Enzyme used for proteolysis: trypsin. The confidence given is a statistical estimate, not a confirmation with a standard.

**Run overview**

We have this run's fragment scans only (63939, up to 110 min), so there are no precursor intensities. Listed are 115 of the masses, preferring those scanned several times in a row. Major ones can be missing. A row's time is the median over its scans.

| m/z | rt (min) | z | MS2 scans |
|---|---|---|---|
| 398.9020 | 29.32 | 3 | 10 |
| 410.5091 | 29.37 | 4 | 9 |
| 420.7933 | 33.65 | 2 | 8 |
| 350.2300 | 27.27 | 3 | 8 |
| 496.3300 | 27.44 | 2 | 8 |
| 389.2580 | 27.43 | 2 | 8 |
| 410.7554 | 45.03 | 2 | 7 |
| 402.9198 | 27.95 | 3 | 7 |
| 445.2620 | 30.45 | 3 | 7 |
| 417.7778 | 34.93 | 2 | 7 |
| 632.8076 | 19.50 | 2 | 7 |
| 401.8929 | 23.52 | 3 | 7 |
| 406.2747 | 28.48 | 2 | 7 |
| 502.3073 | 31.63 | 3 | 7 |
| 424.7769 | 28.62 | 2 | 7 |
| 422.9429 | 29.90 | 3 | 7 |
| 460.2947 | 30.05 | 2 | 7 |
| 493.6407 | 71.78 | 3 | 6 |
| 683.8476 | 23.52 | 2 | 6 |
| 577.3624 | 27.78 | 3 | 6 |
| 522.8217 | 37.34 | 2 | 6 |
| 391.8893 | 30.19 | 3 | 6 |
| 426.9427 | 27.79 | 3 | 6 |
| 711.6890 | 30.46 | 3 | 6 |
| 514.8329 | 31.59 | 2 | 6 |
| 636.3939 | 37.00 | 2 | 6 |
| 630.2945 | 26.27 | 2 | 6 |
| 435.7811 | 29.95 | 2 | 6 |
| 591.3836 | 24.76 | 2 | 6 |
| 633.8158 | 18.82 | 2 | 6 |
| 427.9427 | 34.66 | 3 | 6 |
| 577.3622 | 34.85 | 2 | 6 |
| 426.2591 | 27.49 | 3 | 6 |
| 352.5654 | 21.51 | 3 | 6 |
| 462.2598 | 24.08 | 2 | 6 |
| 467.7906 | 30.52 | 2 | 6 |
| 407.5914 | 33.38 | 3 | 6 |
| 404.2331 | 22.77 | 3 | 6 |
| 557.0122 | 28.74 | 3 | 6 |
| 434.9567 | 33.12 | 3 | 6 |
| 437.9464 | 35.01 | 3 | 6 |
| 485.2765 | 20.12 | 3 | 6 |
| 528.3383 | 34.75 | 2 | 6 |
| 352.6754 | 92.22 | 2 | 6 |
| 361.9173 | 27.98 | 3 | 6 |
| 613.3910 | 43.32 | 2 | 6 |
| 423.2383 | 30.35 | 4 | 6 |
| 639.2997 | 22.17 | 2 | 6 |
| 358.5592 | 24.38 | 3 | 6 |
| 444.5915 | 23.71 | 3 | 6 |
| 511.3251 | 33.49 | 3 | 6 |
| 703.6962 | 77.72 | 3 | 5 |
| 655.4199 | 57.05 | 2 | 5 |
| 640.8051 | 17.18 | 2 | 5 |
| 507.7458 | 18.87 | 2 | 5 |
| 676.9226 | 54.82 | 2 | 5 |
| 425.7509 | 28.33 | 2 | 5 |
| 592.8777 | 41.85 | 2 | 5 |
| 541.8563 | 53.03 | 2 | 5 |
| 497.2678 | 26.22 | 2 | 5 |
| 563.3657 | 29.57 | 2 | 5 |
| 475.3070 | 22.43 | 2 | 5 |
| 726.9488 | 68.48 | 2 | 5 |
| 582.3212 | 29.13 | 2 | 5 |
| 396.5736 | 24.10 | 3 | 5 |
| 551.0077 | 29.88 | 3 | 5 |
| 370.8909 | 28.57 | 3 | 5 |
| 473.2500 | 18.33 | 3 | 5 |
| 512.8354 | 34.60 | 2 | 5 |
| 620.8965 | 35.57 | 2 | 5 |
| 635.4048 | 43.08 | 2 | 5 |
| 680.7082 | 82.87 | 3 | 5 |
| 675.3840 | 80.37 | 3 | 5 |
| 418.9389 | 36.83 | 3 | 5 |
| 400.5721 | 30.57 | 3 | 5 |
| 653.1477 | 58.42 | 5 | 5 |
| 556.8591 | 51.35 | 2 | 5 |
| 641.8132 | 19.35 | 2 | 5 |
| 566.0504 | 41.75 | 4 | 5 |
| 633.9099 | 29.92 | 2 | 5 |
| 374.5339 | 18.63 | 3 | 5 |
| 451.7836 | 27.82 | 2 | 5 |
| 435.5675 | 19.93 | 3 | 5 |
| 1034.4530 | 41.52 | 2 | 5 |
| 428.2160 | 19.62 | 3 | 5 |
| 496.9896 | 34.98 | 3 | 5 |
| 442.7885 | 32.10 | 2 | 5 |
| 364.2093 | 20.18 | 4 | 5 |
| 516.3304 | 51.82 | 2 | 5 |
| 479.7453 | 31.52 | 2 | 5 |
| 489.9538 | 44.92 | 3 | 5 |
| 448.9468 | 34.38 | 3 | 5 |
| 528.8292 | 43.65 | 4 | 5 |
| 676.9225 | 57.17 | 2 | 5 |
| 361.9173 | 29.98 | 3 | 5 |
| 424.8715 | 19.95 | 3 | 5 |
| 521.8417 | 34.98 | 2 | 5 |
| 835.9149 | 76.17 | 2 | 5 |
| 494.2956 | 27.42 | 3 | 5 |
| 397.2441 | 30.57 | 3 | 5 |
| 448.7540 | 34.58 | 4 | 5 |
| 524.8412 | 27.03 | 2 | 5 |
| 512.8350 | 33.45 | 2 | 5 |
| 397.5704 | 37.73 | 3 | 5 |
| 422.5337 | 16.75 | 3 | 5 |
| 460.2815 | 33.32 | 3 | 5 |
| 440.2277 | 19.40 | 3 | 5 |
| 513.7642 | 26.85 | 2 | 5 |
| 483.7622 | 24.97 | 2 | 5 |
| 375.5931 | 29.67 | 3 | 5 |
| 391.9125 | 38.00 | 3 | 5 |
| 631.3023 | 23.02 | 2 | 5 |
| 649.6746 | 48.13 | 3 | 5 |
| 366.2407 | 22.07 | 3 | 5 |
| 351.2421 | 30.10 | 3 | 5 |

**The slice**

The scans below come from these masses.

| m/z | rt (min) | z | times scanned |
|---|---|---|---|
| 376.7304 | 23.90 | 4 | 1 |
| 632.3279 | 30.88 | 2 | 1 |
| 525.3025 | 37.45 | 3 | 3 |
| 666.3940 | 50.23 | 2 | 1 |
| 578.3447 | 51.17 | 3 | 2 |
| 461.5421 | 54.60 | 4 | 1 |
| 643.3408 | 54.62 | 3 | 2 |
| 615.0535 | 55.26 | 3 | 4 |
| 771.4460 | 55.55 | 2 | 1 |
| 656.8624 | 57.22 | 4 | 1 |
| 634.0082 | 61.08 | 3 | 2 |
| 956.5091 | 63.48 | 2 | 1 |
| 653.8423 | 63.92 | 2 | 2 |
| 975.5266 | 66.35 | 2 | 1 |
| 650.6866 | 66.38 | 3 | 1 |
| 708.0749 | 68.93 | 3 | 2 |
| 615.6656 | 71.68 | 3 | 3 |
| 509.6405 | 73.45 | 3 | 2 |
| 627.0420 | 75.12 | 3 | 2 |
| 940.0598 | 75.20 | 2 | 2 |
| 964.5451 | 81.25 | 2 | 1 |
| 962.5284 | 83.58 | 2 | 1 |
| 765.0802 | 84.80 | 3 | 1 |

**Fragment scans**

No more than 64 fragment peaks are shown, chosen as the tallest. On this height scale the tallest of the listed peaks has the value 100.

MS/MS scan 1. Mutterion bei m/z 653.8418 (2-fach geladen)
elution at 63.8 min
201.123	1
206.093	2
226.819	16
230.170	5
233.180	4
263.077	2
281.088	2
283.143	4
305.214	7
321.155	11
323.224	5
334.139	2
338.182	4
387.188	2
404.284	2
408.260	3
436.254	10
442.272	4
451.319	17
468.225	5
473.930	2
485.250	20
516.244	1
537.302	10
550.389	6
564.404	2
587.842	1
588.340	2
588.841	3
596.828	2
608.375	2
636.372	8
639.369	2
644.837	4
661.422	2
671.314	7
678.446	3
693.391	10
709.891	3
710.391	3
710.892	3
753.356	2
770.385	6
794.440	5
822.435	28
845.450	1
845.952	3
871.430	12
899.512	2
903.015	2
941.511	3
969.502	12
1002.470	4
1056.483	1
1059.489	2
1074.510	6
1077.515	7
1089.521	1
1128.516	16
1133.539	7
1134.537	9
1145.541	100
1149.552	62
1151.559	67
Candidate peptides: {"[+304.2071]-MTVGEFYR": "very strong"}
Explained peaks: [(338.182, "y2"), (485.250, "y3"), (671.314, "y5"), (770.385, "y6"), (871.430, "y7"), (436.254, "b1"), (537.302, "b2"), (636.372, "b3"), (693.391, "b4"), (822.435, "b5"), (969.502, "b6"), (321.155, "y2-NH3"), (468.225, "y3-NH3"), (753.356, "y6-NH3"), (408.260, "a1"), (608.375, "a3"), (794.440, "a5"), (941.511, "a6"), (644.837, "prec-H2O 2+"), (334.139, "int GEF"), (387.188, "int TVGE"), (305.214, "cleaved tag")]

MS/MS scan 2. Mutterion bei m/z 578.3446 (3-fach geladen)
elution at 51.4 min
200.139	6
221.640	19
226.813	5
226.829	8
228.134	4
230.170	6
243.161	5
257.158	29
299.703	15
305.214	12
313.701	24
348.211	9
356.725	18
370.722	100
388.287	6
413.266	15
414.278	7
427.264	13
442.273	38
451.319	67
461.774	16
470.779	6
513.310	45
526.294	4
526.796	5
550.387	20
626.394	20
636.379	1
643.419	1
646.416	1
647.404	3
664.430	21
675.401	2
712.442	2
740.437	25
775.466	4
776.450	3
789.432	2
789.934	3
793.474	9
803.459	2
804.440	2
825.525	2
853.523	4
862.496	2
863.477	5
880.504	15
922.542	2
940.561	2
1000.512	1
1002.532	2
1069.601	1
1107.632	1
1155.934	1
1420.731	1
Candidate peptides: {"[+304.2071]-HALNISENVK[+304.2071]": "very strong"}
Explained peaks: [(451.319, "y1"), (550.387, "y2"), (664.430, "y3"), (793.474, "y4"), (880.504, "y5"), (1107.632, "y7"), (442.273, "b1"), (221.640, "b1 2+"), (513.310, "b2"), (257.158, "b2 2+"), (626.394, "b3"), (313.701, "b3 2+"), (740.437, "b4"), (370.722, "b4 2+"), (853.523, "b5"), (427.264, "b5 2+"), (940.561, "b6"), (470.779, "b6 2+"), (1069.601, "b7"), (646.416, "y3-H2O"), (647.404, "y3-NH3"), (775.466, "y4-H2O"), (776.450, "y4-NH3"), (862.496, "y5-H2O"), (863.477, "y5-NH3"), (922.542, "b6-H2O"), (461.774, "b6-H2O 2+"), (526.294, "b7-H2O 2+"), (414.278, "a1"), (712.442, "a4"), (825.525, "a5"), (200.139, "int LN-CO"), (228.134, "int LN"), (305.214, "cleaved tag"), (526.796, "b7-H2O 2+ isotope")]

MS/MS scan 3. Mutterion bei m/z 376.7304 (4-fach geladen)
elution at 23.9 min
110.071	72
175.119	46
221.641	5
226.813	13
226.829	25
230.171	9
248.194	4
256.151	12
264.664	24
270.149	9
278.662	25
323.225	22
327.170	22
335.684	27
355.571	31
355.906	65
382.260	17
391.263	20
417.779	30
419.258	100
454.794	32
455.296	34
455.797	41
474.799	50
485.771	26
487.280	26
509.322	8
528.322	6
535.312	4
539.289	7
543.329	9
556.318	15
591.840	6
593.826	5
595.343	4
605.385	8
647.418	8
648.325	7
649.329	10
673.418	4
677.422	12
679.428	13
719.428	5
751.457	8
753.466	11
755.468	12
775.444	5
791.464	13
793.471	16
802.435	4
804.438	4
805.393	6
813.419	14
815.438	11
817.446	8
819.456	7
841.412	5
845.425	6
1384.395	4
Candidate peptides: {"[+304.2071]-NHNAVGK[+304.2071]R": "very strong"}
Explained peaks: [(175.119, "y1"), (382.260, "y4 2+"), (417.779, "y5 2+"), (474.799, "y6 2+"), (543.329, "y7 2+"), (419.258, "b1"), (556.318, "b2"), (278.662, "b2 2+"), (335.684, "b3 2+"), (647.418, "y3-NH3"), (539.289, "b2-NH3"), (270.149, "b2-NH3 2+"), (327.170, "b3-NH3 2+"), (391.263, "a1"), (528.322, "a2"), (110.071, "immonium H")]

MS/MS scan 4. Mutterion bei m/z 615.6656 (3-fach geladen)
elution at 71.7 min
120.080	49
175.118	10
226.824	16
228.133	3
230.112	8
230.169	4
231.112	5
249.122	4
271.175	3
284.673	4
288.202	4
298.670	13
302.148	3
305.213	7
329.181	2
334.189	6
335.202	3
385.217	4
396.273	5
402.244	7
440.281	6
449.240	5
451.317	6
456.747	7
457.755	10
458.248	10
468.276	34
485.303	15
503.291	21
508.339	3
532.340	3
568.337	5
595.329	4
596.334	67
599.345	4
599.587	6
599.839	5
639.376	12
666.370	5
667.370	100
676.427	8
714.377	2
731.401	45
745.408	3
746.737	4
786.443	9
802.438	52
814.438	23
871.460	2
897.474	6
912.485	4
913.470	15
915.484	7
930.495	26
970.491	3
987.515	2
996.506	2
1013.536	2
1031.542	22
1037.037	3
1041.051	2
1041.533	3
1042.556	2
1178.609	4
Candidate peptides: {"[+304.2071]-YQAFTQADLTNLR": "very strong"}
Explained peaks: [(175.118, "y1"), (288.202, "y2"), (402.244, "y3"), (503.291, "y4"), (731.401, "y6"), (802.438, "y7"), (930.495, "y8"), (1031.542, "y9"), (1178.609, "y10"), (468.276, "b1"), (596.334, "b2"), (667.370, "b3"), (814.438, "b4"), (915.484, "b5"), (271.175, "y2-NH3"), (385.217, "y3-NH3"), (599.345, "y5-NH3"), (714.377, "y6-NH3"), (912.485, "y8-H2O"), (913.470, "y8-NH3"), (456.747, "y8-H2O 2+"), (1013.536, "y9-H2O"), (897.474, "b5-H2O"), (440.281, "a1"), (568.337, "a2"), (639.376, "a3"), (786.443, "a4"), (228.133, "int NL"), (230.112, "int TQ"), (231.112, "int FT-H2O"), (249.122, "int FT"), (329.181, "int LTN"), (120.080, "immonium F"), (305.213, "cleaved tag")]

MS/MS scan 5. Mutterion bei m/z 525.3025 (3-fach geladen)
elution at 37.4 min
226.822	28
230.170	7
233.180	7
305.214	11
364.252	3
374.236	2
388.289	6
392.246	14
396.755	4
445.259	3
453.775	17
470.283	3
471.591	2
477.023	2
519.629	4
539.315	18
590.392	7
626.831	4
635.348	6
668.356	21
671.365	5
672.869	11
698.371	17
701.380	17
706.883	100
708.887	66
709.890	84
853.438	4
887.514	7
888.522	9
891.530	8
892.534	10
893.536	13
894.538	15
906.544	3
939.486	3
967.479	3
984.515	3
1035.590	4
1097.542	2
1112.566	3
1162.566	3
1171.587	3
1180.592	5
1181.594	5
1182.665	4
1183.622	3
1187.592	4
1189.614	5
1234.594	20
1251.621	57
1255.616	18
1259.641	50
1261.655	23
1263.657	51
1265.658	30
Candidate peptides: {"[+304.2071]-SFENANK[+304.2071]R": "strong"}
Explained peaks: [(396.755, "y4 2+"), (906.544, "y5"), (453.775, "y5 2+"), (1035.590, "y6"), (1182.665, "y7"), (392.246, "b1"), (539.315, "b2"), (668.356, "b3"), (853.438, "b5"), (967.479, "b6"), (590.392, "y2-NH3"), (445.259, "y5-NH3 2+"), (364.252, "a1"), (939.486, "a6"), (519.629, "prec-NH3 3+"), (305.214, "cleaved tag")]

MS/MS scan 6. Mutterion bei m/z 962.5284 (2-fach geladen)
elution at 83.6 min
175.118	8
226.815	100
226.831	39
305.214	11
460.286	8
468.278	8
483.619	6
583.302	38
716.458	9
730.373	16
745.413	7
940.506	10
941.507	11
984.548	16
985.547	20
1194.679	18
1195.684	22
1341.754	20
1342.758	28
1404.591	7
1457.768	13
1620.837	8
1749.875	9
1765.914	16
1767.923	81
Candidate peptides: {"[+304.2071]-YDFPIPAVQEATLR": "strong"}
Explained peaks: [(175.118, "y1"), (460.286, "y4"), (984.548, "y9"), (1194.679, "y11"), (1341.754, "y12"), (468.278, "b1"), (583.302, "b2"), (730.373, "b3"), (940.506, "b5"), (305.214, "cleaved tag"), (941.507, "b5 isotope"), (1195.684, "y11 isotope"), (1342.758, "y12 isotope")]

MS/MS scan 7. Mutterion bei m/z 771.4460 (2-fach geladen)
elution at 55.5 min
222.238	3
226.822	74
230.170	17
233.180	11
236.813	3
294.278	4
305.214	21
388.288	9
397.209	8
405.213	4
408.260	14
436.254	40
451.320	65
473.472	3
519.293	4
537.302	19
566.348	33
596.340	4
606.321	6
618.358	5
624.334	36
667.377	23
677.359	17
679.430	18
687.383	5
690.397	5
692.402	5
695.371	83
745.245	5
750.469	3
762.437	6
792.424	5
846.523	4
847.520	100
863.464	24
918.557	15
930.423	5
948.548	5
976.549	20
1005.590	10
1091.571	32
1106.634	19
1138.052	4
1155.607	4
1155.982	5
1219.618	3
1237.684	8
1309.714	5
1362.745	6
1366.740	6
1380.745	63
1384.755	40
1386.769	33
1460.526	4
Candidate peptides: {"[+304.2071]-MTSAPAIDK[+304.2071]": "very strong"}
Explained peaks: [(451.320, "y1"), (566.348, "y2"), (679.430, "y3"), (750.469, "y4"), (847.520, "y5"), (918.557, "y6"), (1005.590, "y7"), (1106.634, "y8"), (436.254, "b1"), (537.302, "b2"), (624.334, "b3"), (695.371, "b4"), (792.424, "b5"), (863.464, "b6"), (976.549, "b7"), (1091.571, "b8"), (519.293, "b2-H2O"), (606.321, "b3-H2O"), (677.359, "b4-H2O"), (408.260, "a1"), (596.340, "a3"), (667.377, "a4"), (948.548, "a7"), (762.437, "prec-H2O 2+"), (397.209, "int PAID"), (305.214, "cleaved tag")]

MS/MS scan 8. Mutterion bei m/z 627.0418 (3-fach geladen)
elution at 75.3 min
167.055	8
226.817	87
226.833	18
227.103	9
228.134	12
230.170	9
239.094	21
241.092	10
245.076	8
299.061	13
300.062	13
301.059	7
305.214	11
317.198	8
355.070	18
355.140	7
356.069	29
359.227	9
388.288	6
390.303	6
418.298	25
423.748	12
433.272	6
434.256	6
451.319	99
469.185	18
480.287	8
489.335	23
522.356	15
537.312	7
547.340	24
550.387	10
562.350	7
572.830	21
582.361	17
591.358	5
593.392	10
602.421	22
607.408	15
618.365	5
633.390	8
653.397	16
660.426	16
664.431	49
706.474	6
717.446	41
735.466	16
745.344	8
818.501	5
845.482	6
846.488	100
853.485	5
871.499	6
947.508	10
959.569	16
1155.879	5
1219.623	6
Candidate peptides: {"[+304.2071]-LALDEINAAGGVK[+304.2071]": "very strong"}
Explained peaks: [(451.319, "y1"), (550.387, "y2"), (607.408, "y3"), (664.431, "y4"), (735.466, "y5"), (418.298, "b1"), (489.335, "b2"), (602.421, "b3"), (717.446, "b4"), (846.488, "b5"), (959.569, "b6"), (572.830, "y9-H2O 2+"), (390.303, "a1"), (228.134, "int IN"), (245.076, "int DE"), (305.214, "cleaved tag")]

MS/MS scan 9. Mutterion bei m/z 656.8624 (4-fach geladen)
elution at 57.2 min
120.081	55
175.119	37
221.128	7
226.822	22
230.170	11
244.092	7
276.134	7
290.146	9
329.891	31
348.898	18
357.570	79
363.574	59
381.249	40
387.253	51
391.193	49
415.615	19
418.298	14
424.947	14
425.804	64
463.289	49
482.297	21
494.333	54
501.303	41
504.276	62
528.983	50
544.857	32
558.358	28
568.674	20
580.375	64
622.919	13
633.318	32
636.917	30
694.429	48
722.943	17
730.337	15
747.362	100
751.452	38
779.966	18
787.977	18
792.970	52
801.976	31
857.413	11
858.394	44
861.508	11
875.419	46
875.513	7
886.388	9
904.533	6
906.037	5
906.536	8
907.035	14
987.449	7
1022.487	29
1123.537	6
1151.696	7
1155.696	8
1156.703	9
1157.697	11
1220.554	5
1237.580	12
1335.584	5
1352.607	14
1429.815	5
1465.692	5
Candidate peptides: {"[+304.2071]-IK[+304.2071]HTAIDGGTFQNEITDR": "very strong"}
Explained peaks: [(175.119, "y1"), (290.146, "y2"), (391.193, "y3"), (504.276, "y4"), (633.318, "y5"), (747.362, "y6"), (875.419, "y7"), (1022.487, "y8"), (1123.537, "y9"), (1237.580, "y11"), (1352.607, "y12"), (1465.692, "y13"), (418.298, "b1"), (425.804, "b2 2+"), (494.333, "b3 2+"), (329.891, "b3 3+"), (544.857, "b4 2+"), (363.574, "b4 3+"), (580.375, "b5 2+"), (387.253, "b5 3+"), (636.917, "b6 2+"), (424.947, "b6 3+"), (694.429, "b7 2+"), (463.289, "b7 3+"), (722.943, "b8 2+"), (482.297, "b8 3+"), (751.452, "b9 2+"), (501.303, "b9 3+"), (801.976, "b10 2+"), (875.513, "b11 2+"), (730.337, "y6-NH3"), (857.413, "y7-H2O"), (858.394, "y7-NH3"), (1220.554, "y11-NH3"), (1335.584, "y12-NH3"), (792.970, "b10-H2O 2+"), (244.092, "int NE"), (276.134, "int FQ"), (120.081, "immonium F")]

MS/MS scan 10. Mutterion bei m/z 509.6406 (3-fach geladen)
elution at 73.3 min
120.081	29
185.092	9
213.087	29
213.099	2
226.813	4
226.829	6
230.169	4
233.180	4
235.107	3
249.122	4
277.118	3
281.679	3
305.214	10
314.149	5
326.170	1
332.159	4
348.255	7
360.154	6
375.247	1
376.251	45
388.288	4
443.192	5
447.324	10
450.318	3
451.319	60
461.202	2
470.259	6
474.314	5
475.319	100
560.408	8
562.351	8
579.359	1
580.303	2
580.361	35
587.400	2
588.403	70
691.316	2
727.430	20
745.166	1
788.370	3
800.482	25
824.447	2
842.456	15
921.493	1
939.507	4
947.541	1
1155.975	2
Candidate peptides: {"[+304.2071]-AVLPDFEK[+304.2071]": "very strong"}
Explained peaks: [(451.319, "y1"), (580.361, "y2"), (727.430, "y3"), (842.456, "y4"), (939.507, "y5"), (470.259, "y5 2+"), (376.251, "b1"), (475.319, "b2"), (588.403, "b3"), (800.482, "b5"), (562.351, "y2-H2O"), (281.679, "y2-H2O 2+"), (824.447, "y4-H2O"), (921.493, "y5-H2O"), (348.255, "a1"), (447.324, "a2"), (560.408, "a3"), (185.092, "int PD-CO"), (213.087, "int PD"), (249.122, "int FE-CO"), (277.118, "int FE"), (326.170, "int LPD"), (360.154, "int PDF"), (120.081, "immonium F"), (305.214, "cleaved tag")]

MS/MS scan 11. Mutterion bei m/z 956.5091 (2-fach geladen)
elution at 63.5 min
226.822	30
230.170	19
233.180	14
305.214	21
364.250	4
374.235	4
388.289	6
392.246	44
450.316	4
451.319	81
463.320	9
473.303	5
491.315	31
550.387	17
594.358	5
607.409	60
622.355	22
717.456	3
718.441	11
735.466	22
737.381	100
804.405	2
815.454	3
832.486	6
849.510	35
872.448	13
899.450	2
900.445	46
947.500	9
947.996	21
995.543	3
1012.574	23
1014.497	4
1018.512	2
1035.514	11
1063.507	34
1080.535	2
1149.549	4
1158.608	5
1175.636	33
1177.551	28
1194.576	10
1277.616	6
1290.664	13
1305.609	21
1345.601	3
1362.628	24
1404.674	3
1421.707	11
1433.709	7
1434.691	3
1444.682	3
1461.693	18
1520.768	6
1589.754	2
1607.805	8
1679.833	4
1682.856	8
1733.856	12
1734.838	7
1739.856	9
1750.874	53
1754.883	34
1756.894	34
Candidate peptides: {"[+304.2071]-SVMDYYNQGVK[+304.2071]": "very strong"}
Explained peaks: [(451.319, "y1"), (550.387, "y2"), (607.409, "y3"), (735.466, "y4"), (849.510, "y5"), (1012.574, "y6"), (1175.636, "y7"), (1290.664, "y8"), (1421.707, "y9"), (1520.768, "y10"), (392.246, "b1"), (491.315, "b2"), (622.355, "b3"), (737.381, "b4"), (900.445, "b5"), (1063.507, "b6"), (1177.551, "b7"), (1305.609, "b8"), (1362.628, "b9"), (1461.693, "b10"), (717.456, "y4-H2O"), (718.441, "y4-NH3"), (832.486, "y5-NH3"), (995.543, "y6-NH3"), (1158.608, "y7-NH3"), (1404.674, "y9-NH3"), (473.303, "b2-H2O"), (1345.601, "b9-NH3"), (1444.682, "b10-NH3"), (364.250, "a1"), (463.320, "a2"), (594.358, "a3"), (872.448, "a5"), (1035.514, "a6"), (1149.549, "a7"), (1277.616, "a8"), (1433.709, "a10"), (947.500, "prec-H2O 2+"), (947.996, "prec-NH3 2+"), (305.214, "cleaved tag")]

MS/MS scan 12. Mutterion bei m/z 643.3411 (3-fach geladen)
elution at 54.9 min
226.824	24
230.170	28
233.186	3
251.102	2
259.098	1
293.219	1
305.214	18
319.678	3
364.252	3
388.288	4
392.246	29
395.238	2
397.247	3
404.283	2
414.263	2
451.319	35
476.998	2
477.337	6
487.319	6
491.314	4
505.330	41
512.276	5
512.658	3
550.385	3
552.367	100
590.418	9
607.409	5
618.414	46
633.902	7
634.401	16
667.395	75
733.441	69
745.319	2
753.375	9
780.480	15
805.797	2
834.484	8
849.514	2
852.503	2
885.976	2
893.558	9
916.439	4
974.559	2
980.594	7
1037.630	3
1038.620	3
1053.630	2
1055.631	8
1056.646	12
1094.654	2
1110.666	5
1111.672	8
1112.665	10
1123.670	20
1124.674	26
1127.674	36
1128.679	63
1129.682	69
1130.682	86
Compared with scan 11, the neutral mass is about 16.00 Da heavier. The peaks in common include that scan's b1, b2, y1, y2, y3 and y5. Moved by the same mass: that scan's b4 to 753.375, b5 to 916.439.
Candidate peptides: {"[+304.2071]-SVM[+15.9949]DYYNQGVK[+304.2071]": "strong"}
Explained peaks: [(451.319, "y1"), (550.385, "y2"), (607.409, "y3"), (849.514, "y5"), (392.246, "b1"), (491.314, "b2"), (753.375, "b4"), (916.439, "b5"), (364.252, "a1"), (305.214, "cleaved tag")]

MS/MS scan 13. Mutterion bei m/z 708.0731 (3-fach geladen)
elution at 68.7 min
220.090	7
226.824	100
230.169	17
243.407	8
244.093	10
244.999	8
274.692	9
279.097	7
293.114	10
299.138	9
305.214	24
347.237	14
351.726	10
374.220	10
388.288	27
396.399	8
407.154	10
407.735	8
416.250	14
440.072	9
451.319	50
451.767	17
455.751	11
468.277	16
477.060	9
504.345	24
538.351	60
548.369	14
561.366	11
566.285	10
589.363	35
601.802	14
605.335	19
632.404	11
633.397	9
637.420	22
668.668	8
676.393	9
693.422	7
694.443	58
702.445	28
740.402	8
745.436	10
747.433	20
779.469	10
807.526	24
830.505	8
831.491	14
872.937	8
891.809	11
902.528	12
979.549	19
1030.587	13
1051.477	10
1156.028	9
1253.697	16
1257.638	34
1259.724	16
Candidate peptides: {"AK[+304.2071]QDYYEILGVSK[+304.2071]": "very strong"}
Explained peaks: [(451.319, "y1"), (538.351, "y2"), (637.420, "y3"), (694.443, "y4"), (807.526, "y5"), (504.345, "b2"), (632.404, "b3"), (747.433, "b4"), (374.220, "b4 2+"), (455.751, "b5 2+"), (601.802, "b7 2+"), (407.154, "int QDY"), (676.393, "int K[+304.2071]QD"), (305.214, "cleaved tag")]

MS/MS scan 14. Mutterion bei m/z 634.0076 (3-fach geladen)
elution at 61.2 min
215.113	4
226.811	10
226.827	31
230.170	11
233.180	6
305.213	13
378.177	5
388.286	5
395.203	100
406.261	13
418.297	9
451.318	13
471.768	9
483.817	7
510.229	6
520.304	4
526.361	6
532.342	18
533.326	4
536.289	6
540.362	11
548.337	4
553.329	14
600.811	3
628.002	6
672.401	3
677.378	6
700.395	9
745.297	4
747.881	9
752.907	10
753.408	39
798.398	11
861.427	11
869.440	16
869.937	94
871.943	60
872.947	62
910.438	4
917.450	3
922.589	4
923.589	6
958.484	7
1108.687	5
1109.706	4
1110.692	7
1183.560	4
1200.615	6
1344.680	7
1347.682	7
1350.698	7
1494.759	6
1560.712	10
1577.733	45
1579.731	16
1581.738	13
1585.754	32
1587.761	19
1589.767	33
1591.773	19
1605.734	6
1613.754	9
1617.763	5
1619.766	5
Candidate peptides: {"[+304.2071]-TFFEEK[+304.2071]DYGR": "very strong"}
Explained peaks: [(395.203, "y3"), (510.229, "y4"), (471.768, "y5 2+"), (536.289, "y6 2+"), (1200.615, "y7"), (600.811, "y7 2+"), (1347.682, "y8"), (1494.759, "y9"), (747.881, "y9 2+"), (406.261, "b1"), (553.329, "b2"), (700.395, "b3"), (958.484, "b5"), (753.408, "b7 2+"), (215.113, "y2-NH3"), (378.177, "y3-NH3"), (672.401, "a3"), (628.002, "prec-H2O 3+"), (677.378, "int EK[+304.2071]D"), (305.213, "cleaved tag")]

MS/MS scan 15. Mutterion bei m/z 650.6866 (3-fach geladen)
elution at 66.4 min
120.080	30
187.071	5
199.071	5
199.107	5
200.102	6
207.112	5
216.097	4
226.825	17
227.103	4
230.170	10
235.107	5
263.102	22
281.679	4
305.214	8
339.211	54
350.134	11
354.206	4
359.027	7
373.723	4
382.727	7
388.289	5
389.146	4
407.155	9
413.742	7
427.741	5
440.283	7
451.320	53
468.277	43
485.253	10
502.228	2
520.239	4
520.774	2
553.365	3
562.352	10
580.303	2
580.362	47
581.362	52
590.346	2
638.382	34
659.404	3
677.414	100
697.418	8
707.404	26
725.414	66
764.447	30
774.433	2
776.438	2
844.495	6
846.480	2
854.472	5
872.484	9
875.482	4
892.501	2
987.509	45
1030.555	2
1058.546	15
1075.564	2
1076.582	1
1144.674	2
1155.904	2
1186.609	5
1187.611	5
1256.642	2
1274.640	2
Candidate peptides: {"[+304.2071]-YLGSFDAQSPEK[+304.2071]": "very strong"}
Explained peaks: [(451.320, "y1"), (580.362, "y2"), (677.414, "y3"), (339.211, "y3 2+"), (764.447, "y4"), (382.727, "y4 2+"), (892.501, "y5"), (468.277, "b1"), (581.362, "b2"), (638.382, "b3"), (725.414, "b4"), (872.484, "b5"), (987.509, "b6"), (1058.546, "b7"), (1186.609, "b8"), (562.352, "y2-H2O"), (281.679, "y2-H2O 2+"), (659.404, "y3-H2O"), (373.723, "y4-H2O 2+"), (875.482, "y5-NH3"), (707.404, "b4-H2O"), (854.472, "b5-H2O"), (440.283, "a1"), (553.365, "a2"), (697.418, "a4"), (1030.555, "a7"), (187.071, "int DA"), (199.107, "int PE-CO"), (200.102, "int AQ"), (207.112, "int SF-CO"), (216.097, "int QS"), (227.103, "int PE"), (235.107, "int SF"), (263.102, "int FD"), (350.134, "int SFD"), (407.155, "int GSFD"), (120.080, "immonium F"), (305.214, "cleaved tag"), (1187.611, "b8 isotope")]

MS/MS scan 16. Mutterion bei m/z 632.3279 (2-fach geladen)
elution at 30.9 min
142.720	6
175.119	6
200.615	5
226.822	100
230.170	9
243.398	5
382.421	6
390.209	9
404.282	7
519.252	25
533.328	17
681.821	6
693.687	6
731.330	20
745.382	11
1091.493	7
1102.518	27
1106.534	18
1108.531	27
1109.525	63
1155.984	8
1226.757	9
Candidate peptides: {"[+304.2071]-VEPDESQR": "very strong"}
Explained peaks: [(175.119, "y1"), (390.209, "y3"), (519.252, "y4"), (731.330, "y6"), (404.282, "b1"), (533.328, "b2")]

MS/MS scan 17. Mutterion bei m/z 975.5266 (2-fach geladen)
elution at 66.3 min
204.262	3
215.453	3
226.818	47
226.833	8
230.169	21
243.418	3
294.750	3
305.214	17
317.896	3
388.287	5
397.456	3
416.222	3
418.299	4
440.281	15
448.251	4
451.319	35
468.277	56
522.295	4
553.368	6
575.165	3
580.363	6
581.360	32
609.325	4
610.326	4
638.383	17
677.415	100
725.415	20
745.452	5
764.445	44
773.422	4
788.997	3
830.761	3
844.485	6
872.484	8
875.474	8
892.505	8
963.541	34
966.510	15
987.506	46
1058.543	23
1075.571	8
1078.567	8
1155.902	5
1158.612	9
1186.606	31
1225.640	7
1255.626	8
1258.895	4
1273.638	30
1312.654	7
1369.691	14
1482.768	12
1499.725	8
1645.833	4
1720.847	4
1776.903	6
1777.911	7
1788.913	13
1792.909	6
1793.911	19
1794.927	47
Same neutral mass as scan 15, in a different charge state and at about the same time. Recurring here: scan 15's b6, b7, b8, y1, y2, y3, y4 and y5.
Candidate peptides: {"[+304.2071]-YLGSFDAQSPEK[+304.2071]": "very strong"}
Explained peaks: [(451.319, "y1"), (580.363, "y2"), (677.415, "y3"), (764.445, "y4"), (892.505, "y5"), (963.541, "y6"), (1078.567, "y7"), (1225.640, "y8"), (1369.691, "y10"), (1482.768, "y11"), (468.277, "b1"), (581.360, "b2"), (638.383, "b3"), (725.415, "b4"), (872.484, "b5"), (987.506, "b6"), (1058.543, "b7"), (1186.606, "b8"), (1273.638, "b9"), (1499.725, "b11"), (875.474, "y5-NH3"), (1255.626, "b9-H2O"), (440.281, "a1"), (553.368, "a2"), (844.485, "a5"), (1158.612, "a8"), (305.214, "cleaved tag")]

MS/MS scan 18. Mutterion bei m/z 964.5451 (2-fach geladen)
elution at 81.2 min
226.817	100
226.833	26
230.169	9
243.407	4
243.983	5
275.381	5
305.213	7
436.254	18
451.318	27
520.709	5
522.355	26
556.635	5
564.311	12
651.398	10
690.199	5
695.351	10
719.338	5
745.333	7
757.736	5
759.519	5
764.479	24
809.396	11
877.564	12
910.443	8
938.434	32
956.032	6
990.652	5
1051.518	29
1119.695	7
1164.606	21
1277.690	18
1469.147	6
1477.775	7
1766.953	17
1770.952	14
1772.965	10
Candidate peptides: {"[+304.2071]-MQMNEIILEAK[+304.2071]": "very strong"}
Explained peaks: [(451.318, "y1"), (522.355, "y2"), (651.398, "y3"), (764.479, "y4"), (877.564, "y5"), (990.652, "y6"), (1119.695, "y7"), (436.254, "b1"), (564.311, "b2"), (695.351, "b3"), (809.396, "b4"), (938.434, "b5"), (1051.518, "b6"), (1164.606, "b7"), (1277.690, "b8"), (1477.775, "b10"), (910.443, "a5"), (956.032, "prec-NH3 2+"), (305.213, "cleaved tag")]

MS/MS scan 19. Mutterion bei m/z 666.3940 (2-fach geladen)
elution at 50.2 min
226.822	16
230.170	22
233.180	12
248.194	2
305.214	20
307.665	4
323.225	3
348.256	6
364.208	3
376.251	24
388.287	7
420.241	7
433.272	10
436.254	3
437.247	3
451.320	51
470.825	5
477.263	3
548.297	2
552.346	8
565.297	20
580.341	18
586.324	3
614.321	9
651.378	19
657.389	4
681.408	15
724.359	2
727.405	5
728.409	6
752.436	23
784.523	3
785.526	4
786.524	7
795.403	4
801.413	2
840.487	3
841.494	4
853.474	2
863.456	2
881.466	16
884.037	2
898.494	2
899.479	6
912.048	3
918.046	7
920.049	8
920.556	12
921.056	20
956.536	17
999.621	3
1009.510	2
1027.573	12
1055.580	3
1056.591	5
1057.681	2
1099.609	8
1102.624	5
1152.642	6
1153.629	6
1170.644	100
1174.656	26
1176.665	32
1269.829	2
Candidate peptides: {"[+304.2071]-AGFATEK[+304.2071]": "very strong"}
Explained peaks: [(451.320, "y1"), (681.408, "y3"), (956.536, "y6"), (376.251, "b1"), (433.272, "b2"), (580.341, "b3"), (651.378, "b4"), (881.466, "b6"), (863.456, "b6-H2O"), (348.256, "a1"), (552.346, "a3"), (853.474, "a6"), (657.389, "prec-H2O 2+"), (305.214, "cleaved tag")]

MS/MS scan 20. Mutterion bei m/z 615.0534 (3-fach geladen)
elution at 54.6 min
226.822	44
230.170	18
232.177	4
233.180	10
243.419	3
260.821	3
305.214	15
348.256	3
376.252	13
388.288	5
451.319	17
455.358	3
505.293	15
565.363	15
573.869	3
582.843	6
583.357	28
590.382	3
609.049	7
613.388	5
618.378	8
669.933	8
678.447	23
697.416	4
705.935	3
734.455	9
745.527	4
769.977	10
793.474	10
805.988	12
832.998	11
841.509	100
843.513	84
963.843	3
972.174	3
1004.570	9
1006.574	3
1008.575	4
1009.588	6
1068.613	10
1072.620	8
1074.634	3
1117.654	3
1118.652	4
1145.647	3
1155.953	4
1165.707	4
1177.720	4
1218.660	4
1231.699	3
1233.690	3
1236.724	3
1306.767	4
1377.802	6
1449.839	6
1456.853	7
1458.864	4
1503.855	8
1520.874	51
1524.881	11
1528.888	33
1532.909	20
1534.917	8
Candidate peptides: {"[+304.2071]-AEIK[+304.2071]DLNK[+304.2071]": "very strong"}
Explained peaks: [(451.319, "y1"), (565.363, "y2"), (678.447, "y3"), (793.474, "y4"), (613.388, "y5 2+"), (669.933, "y6 2+"), (734.455, "y7 2+"), (376.252, "b1"), (505.293, "b2"), (618.378, "b3"), (1165.707, "b5"), (583.357, "b5 2+"), (348.256, "a1"), (590.382, "a3"), (609.049, "prec-H2O 3+"), (305.214, "cleaved tag")]

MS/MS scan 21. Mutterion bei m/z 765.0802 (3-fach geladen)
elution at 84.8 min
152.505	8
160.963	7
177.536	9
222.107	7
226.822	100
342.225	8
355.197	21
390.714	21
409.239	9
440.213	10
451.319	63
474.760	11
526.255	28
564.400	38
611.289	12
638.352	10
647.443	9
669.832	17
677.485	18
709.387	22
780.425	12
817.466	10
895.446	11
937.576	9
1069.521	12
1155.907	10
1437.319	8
Candidate peptides: {"[+304.2071]-TTMAADSSSTVMELLK[+304.2071]": "very strong"}
Explained peaks: [(451.319, "y1"), (564.400, "y2"), (677.485, "y3"), (937.576, "y5"), (638.352, "b3"), (709.387, "b4"), (780.425, "b5"), (895.446, "b6"), (1069.521, "b8")]

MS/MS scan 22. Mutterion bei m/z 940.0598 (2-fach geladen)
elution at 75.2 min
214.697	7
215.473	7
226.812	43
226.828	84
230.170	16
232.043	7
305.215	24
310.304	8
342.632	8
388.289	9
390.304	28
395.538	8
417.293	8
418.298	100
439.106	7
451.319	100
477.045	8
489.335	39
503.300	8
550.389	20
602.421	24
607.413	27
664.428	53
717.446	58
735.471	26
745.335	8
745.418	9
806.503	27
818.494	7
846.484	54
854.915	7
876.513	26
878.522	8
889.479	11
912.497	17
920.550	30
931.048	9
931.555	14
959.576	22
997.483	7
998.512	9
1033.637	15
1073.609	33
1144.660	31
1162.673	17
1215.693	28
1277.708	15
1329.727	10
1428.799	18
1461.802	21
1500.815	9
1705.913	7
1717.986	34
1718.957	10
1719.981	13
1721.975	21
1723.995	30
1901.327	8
Same neutral mass as scan 8, at another charge and at about the same time. The peaks in common include scan 8's b4, b5, b6, y1, y2, y3, y4 and y5.
Candidate peptides: {"[+304.2071]-LALDEINAAGGVK[+304.2071]": "very strong"}
Explained peaks: [(451.319, "y1"), (550.389, "y2"), (607.413, "y3"), (664.428, "y4"), (735.471, "y5"), (806.503, "y6"), (920.550, "y7"), (1033.637, "y8"), (1162.673, "y9"), (1277.708, "y10"), (1461.802, "y12"), (418.298, "b1"), (489.335, "b2"), (602.421, "b3"), (717.446, "b4"), (846.484, "b5"), (959.576, "b6"), (1073.609, "b7"), (1144.660, "b8"), (1215.693, "b9"), (1329.727, "b11"), (1428.799, "b12"), (390.304, "a1"), (818.494, "a5"), (931.048, "prec-H2O 2+"), (931.555, "prec-NH3 2+"), (305.215, "cleaved tag")]

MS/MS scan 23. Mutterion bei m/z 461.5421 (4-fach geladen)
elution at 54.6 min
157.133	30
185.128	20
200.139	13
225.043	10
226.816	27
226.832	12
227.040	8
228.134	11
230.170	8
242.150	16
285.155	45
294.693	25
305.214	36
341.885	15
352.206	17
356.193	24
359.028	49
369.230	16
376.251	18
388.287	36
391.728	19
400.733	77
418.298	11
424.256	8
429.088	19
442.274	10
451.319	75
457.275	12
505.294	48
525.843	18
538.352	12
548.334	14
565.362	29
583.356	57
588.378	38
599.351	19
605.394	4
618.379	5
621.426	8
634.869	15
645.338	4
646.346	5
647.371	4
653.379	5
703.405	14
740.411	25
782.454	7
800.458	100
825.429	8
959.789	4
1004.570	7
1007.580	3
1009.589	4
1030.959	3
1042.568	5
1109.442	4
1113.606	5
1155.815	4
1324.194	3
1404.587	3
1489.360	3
The same neutral mass as scan 20, at another charge and at about the same time. Recurring here: that scan's b1, b2, b3, b5 2+, y1 and y2.
Candidate peptides: {"[+304.2071]-AEIK[+304.2071]DLNK[+304.2071]": "very strong"}
Explained peaks: [(451.319, "y1"), (565.362, "y2"), (376.251, "b1"), (505.294, "b2"), (618.379, "b3"), (525.843, "b4 2+"), (583.356, "b5 2+"), (548.334, "y2-NH3"), (305.214, "cleaved tag")]

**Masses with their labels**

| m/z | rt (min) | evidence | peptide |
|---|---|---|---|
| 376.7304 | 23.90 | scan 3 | [+304.2071]-NHNAVGK[+304.2071]R |
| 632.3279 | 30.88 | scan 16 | [+304.2071]-VEPDESQR |
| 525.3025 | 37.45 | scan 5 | [+304.2071]-SFENANK[+304.2071]R |
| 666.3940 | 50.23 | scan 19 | [+304.2071]-AGFATEK[+304.2071] |
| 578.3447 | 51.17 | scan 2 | [+304.2071]-HALNISENVK[+304.2071] |
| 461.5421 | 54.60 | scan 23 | [+304.2071]-AEIK[+304.2071]DLNK[+304.2071] |
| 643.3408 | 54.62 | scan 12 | [+304.2071]-SVM[+15.9949]DYYNQGVK[+304.2071] |
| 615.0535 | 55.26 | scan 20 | [+304.2071]-AEIK[+304.2071]DLNK[+304.2071] |
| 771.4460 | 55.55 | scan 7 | [+304.2071]-MTSAPAIDK[+304.2071] |
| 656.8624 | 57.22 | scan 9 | [+304.2071]-IK[+304.2071]HTAIDGGTFQNEITDR |
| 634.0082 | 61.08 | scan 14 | [+304.2071]-TFFEEK[+304.2071]DYGR |
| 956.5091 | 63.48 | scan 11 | [+304.2071]-SVMDYYNQGVK[+304.2071] |
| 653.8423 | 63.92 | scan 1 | [+304.2071]-MTVGEFYR |
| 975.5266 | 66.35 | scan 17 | [+304.2071]-YLGSFDAQSPEK[+304.2071] |
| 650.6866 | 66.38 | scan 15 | [+304.2071]-YLGSFDAQSPEK[+304.2071] |
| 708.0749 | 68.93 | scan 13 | AK[+304.2071]QDYYEILGVSK[+304.2071] |
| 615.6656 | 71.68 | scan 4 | [+304.2071]-YQAFTQADLTNLR |
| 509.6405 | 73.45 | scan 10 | [+304.2071]-AVLPDFEK[+304.2071] |
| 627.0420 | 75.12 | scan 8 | [+304.2071]-LALDEINAAGGVK[+304.2071] |
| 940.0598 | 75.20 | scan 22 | [+304.2071]-LALDEINAAGGVK[+304.2071] |
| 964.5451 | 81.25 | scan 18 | [+304.2071]-MQMNEIILEAK[+304.2071] |
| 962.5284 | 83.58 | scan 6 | [+304.2071]-YDFPIPAVQEATLR |
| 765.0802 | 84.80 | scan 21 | [+304.2071]-TTMAADSSSTVMELLK[+304.2071] |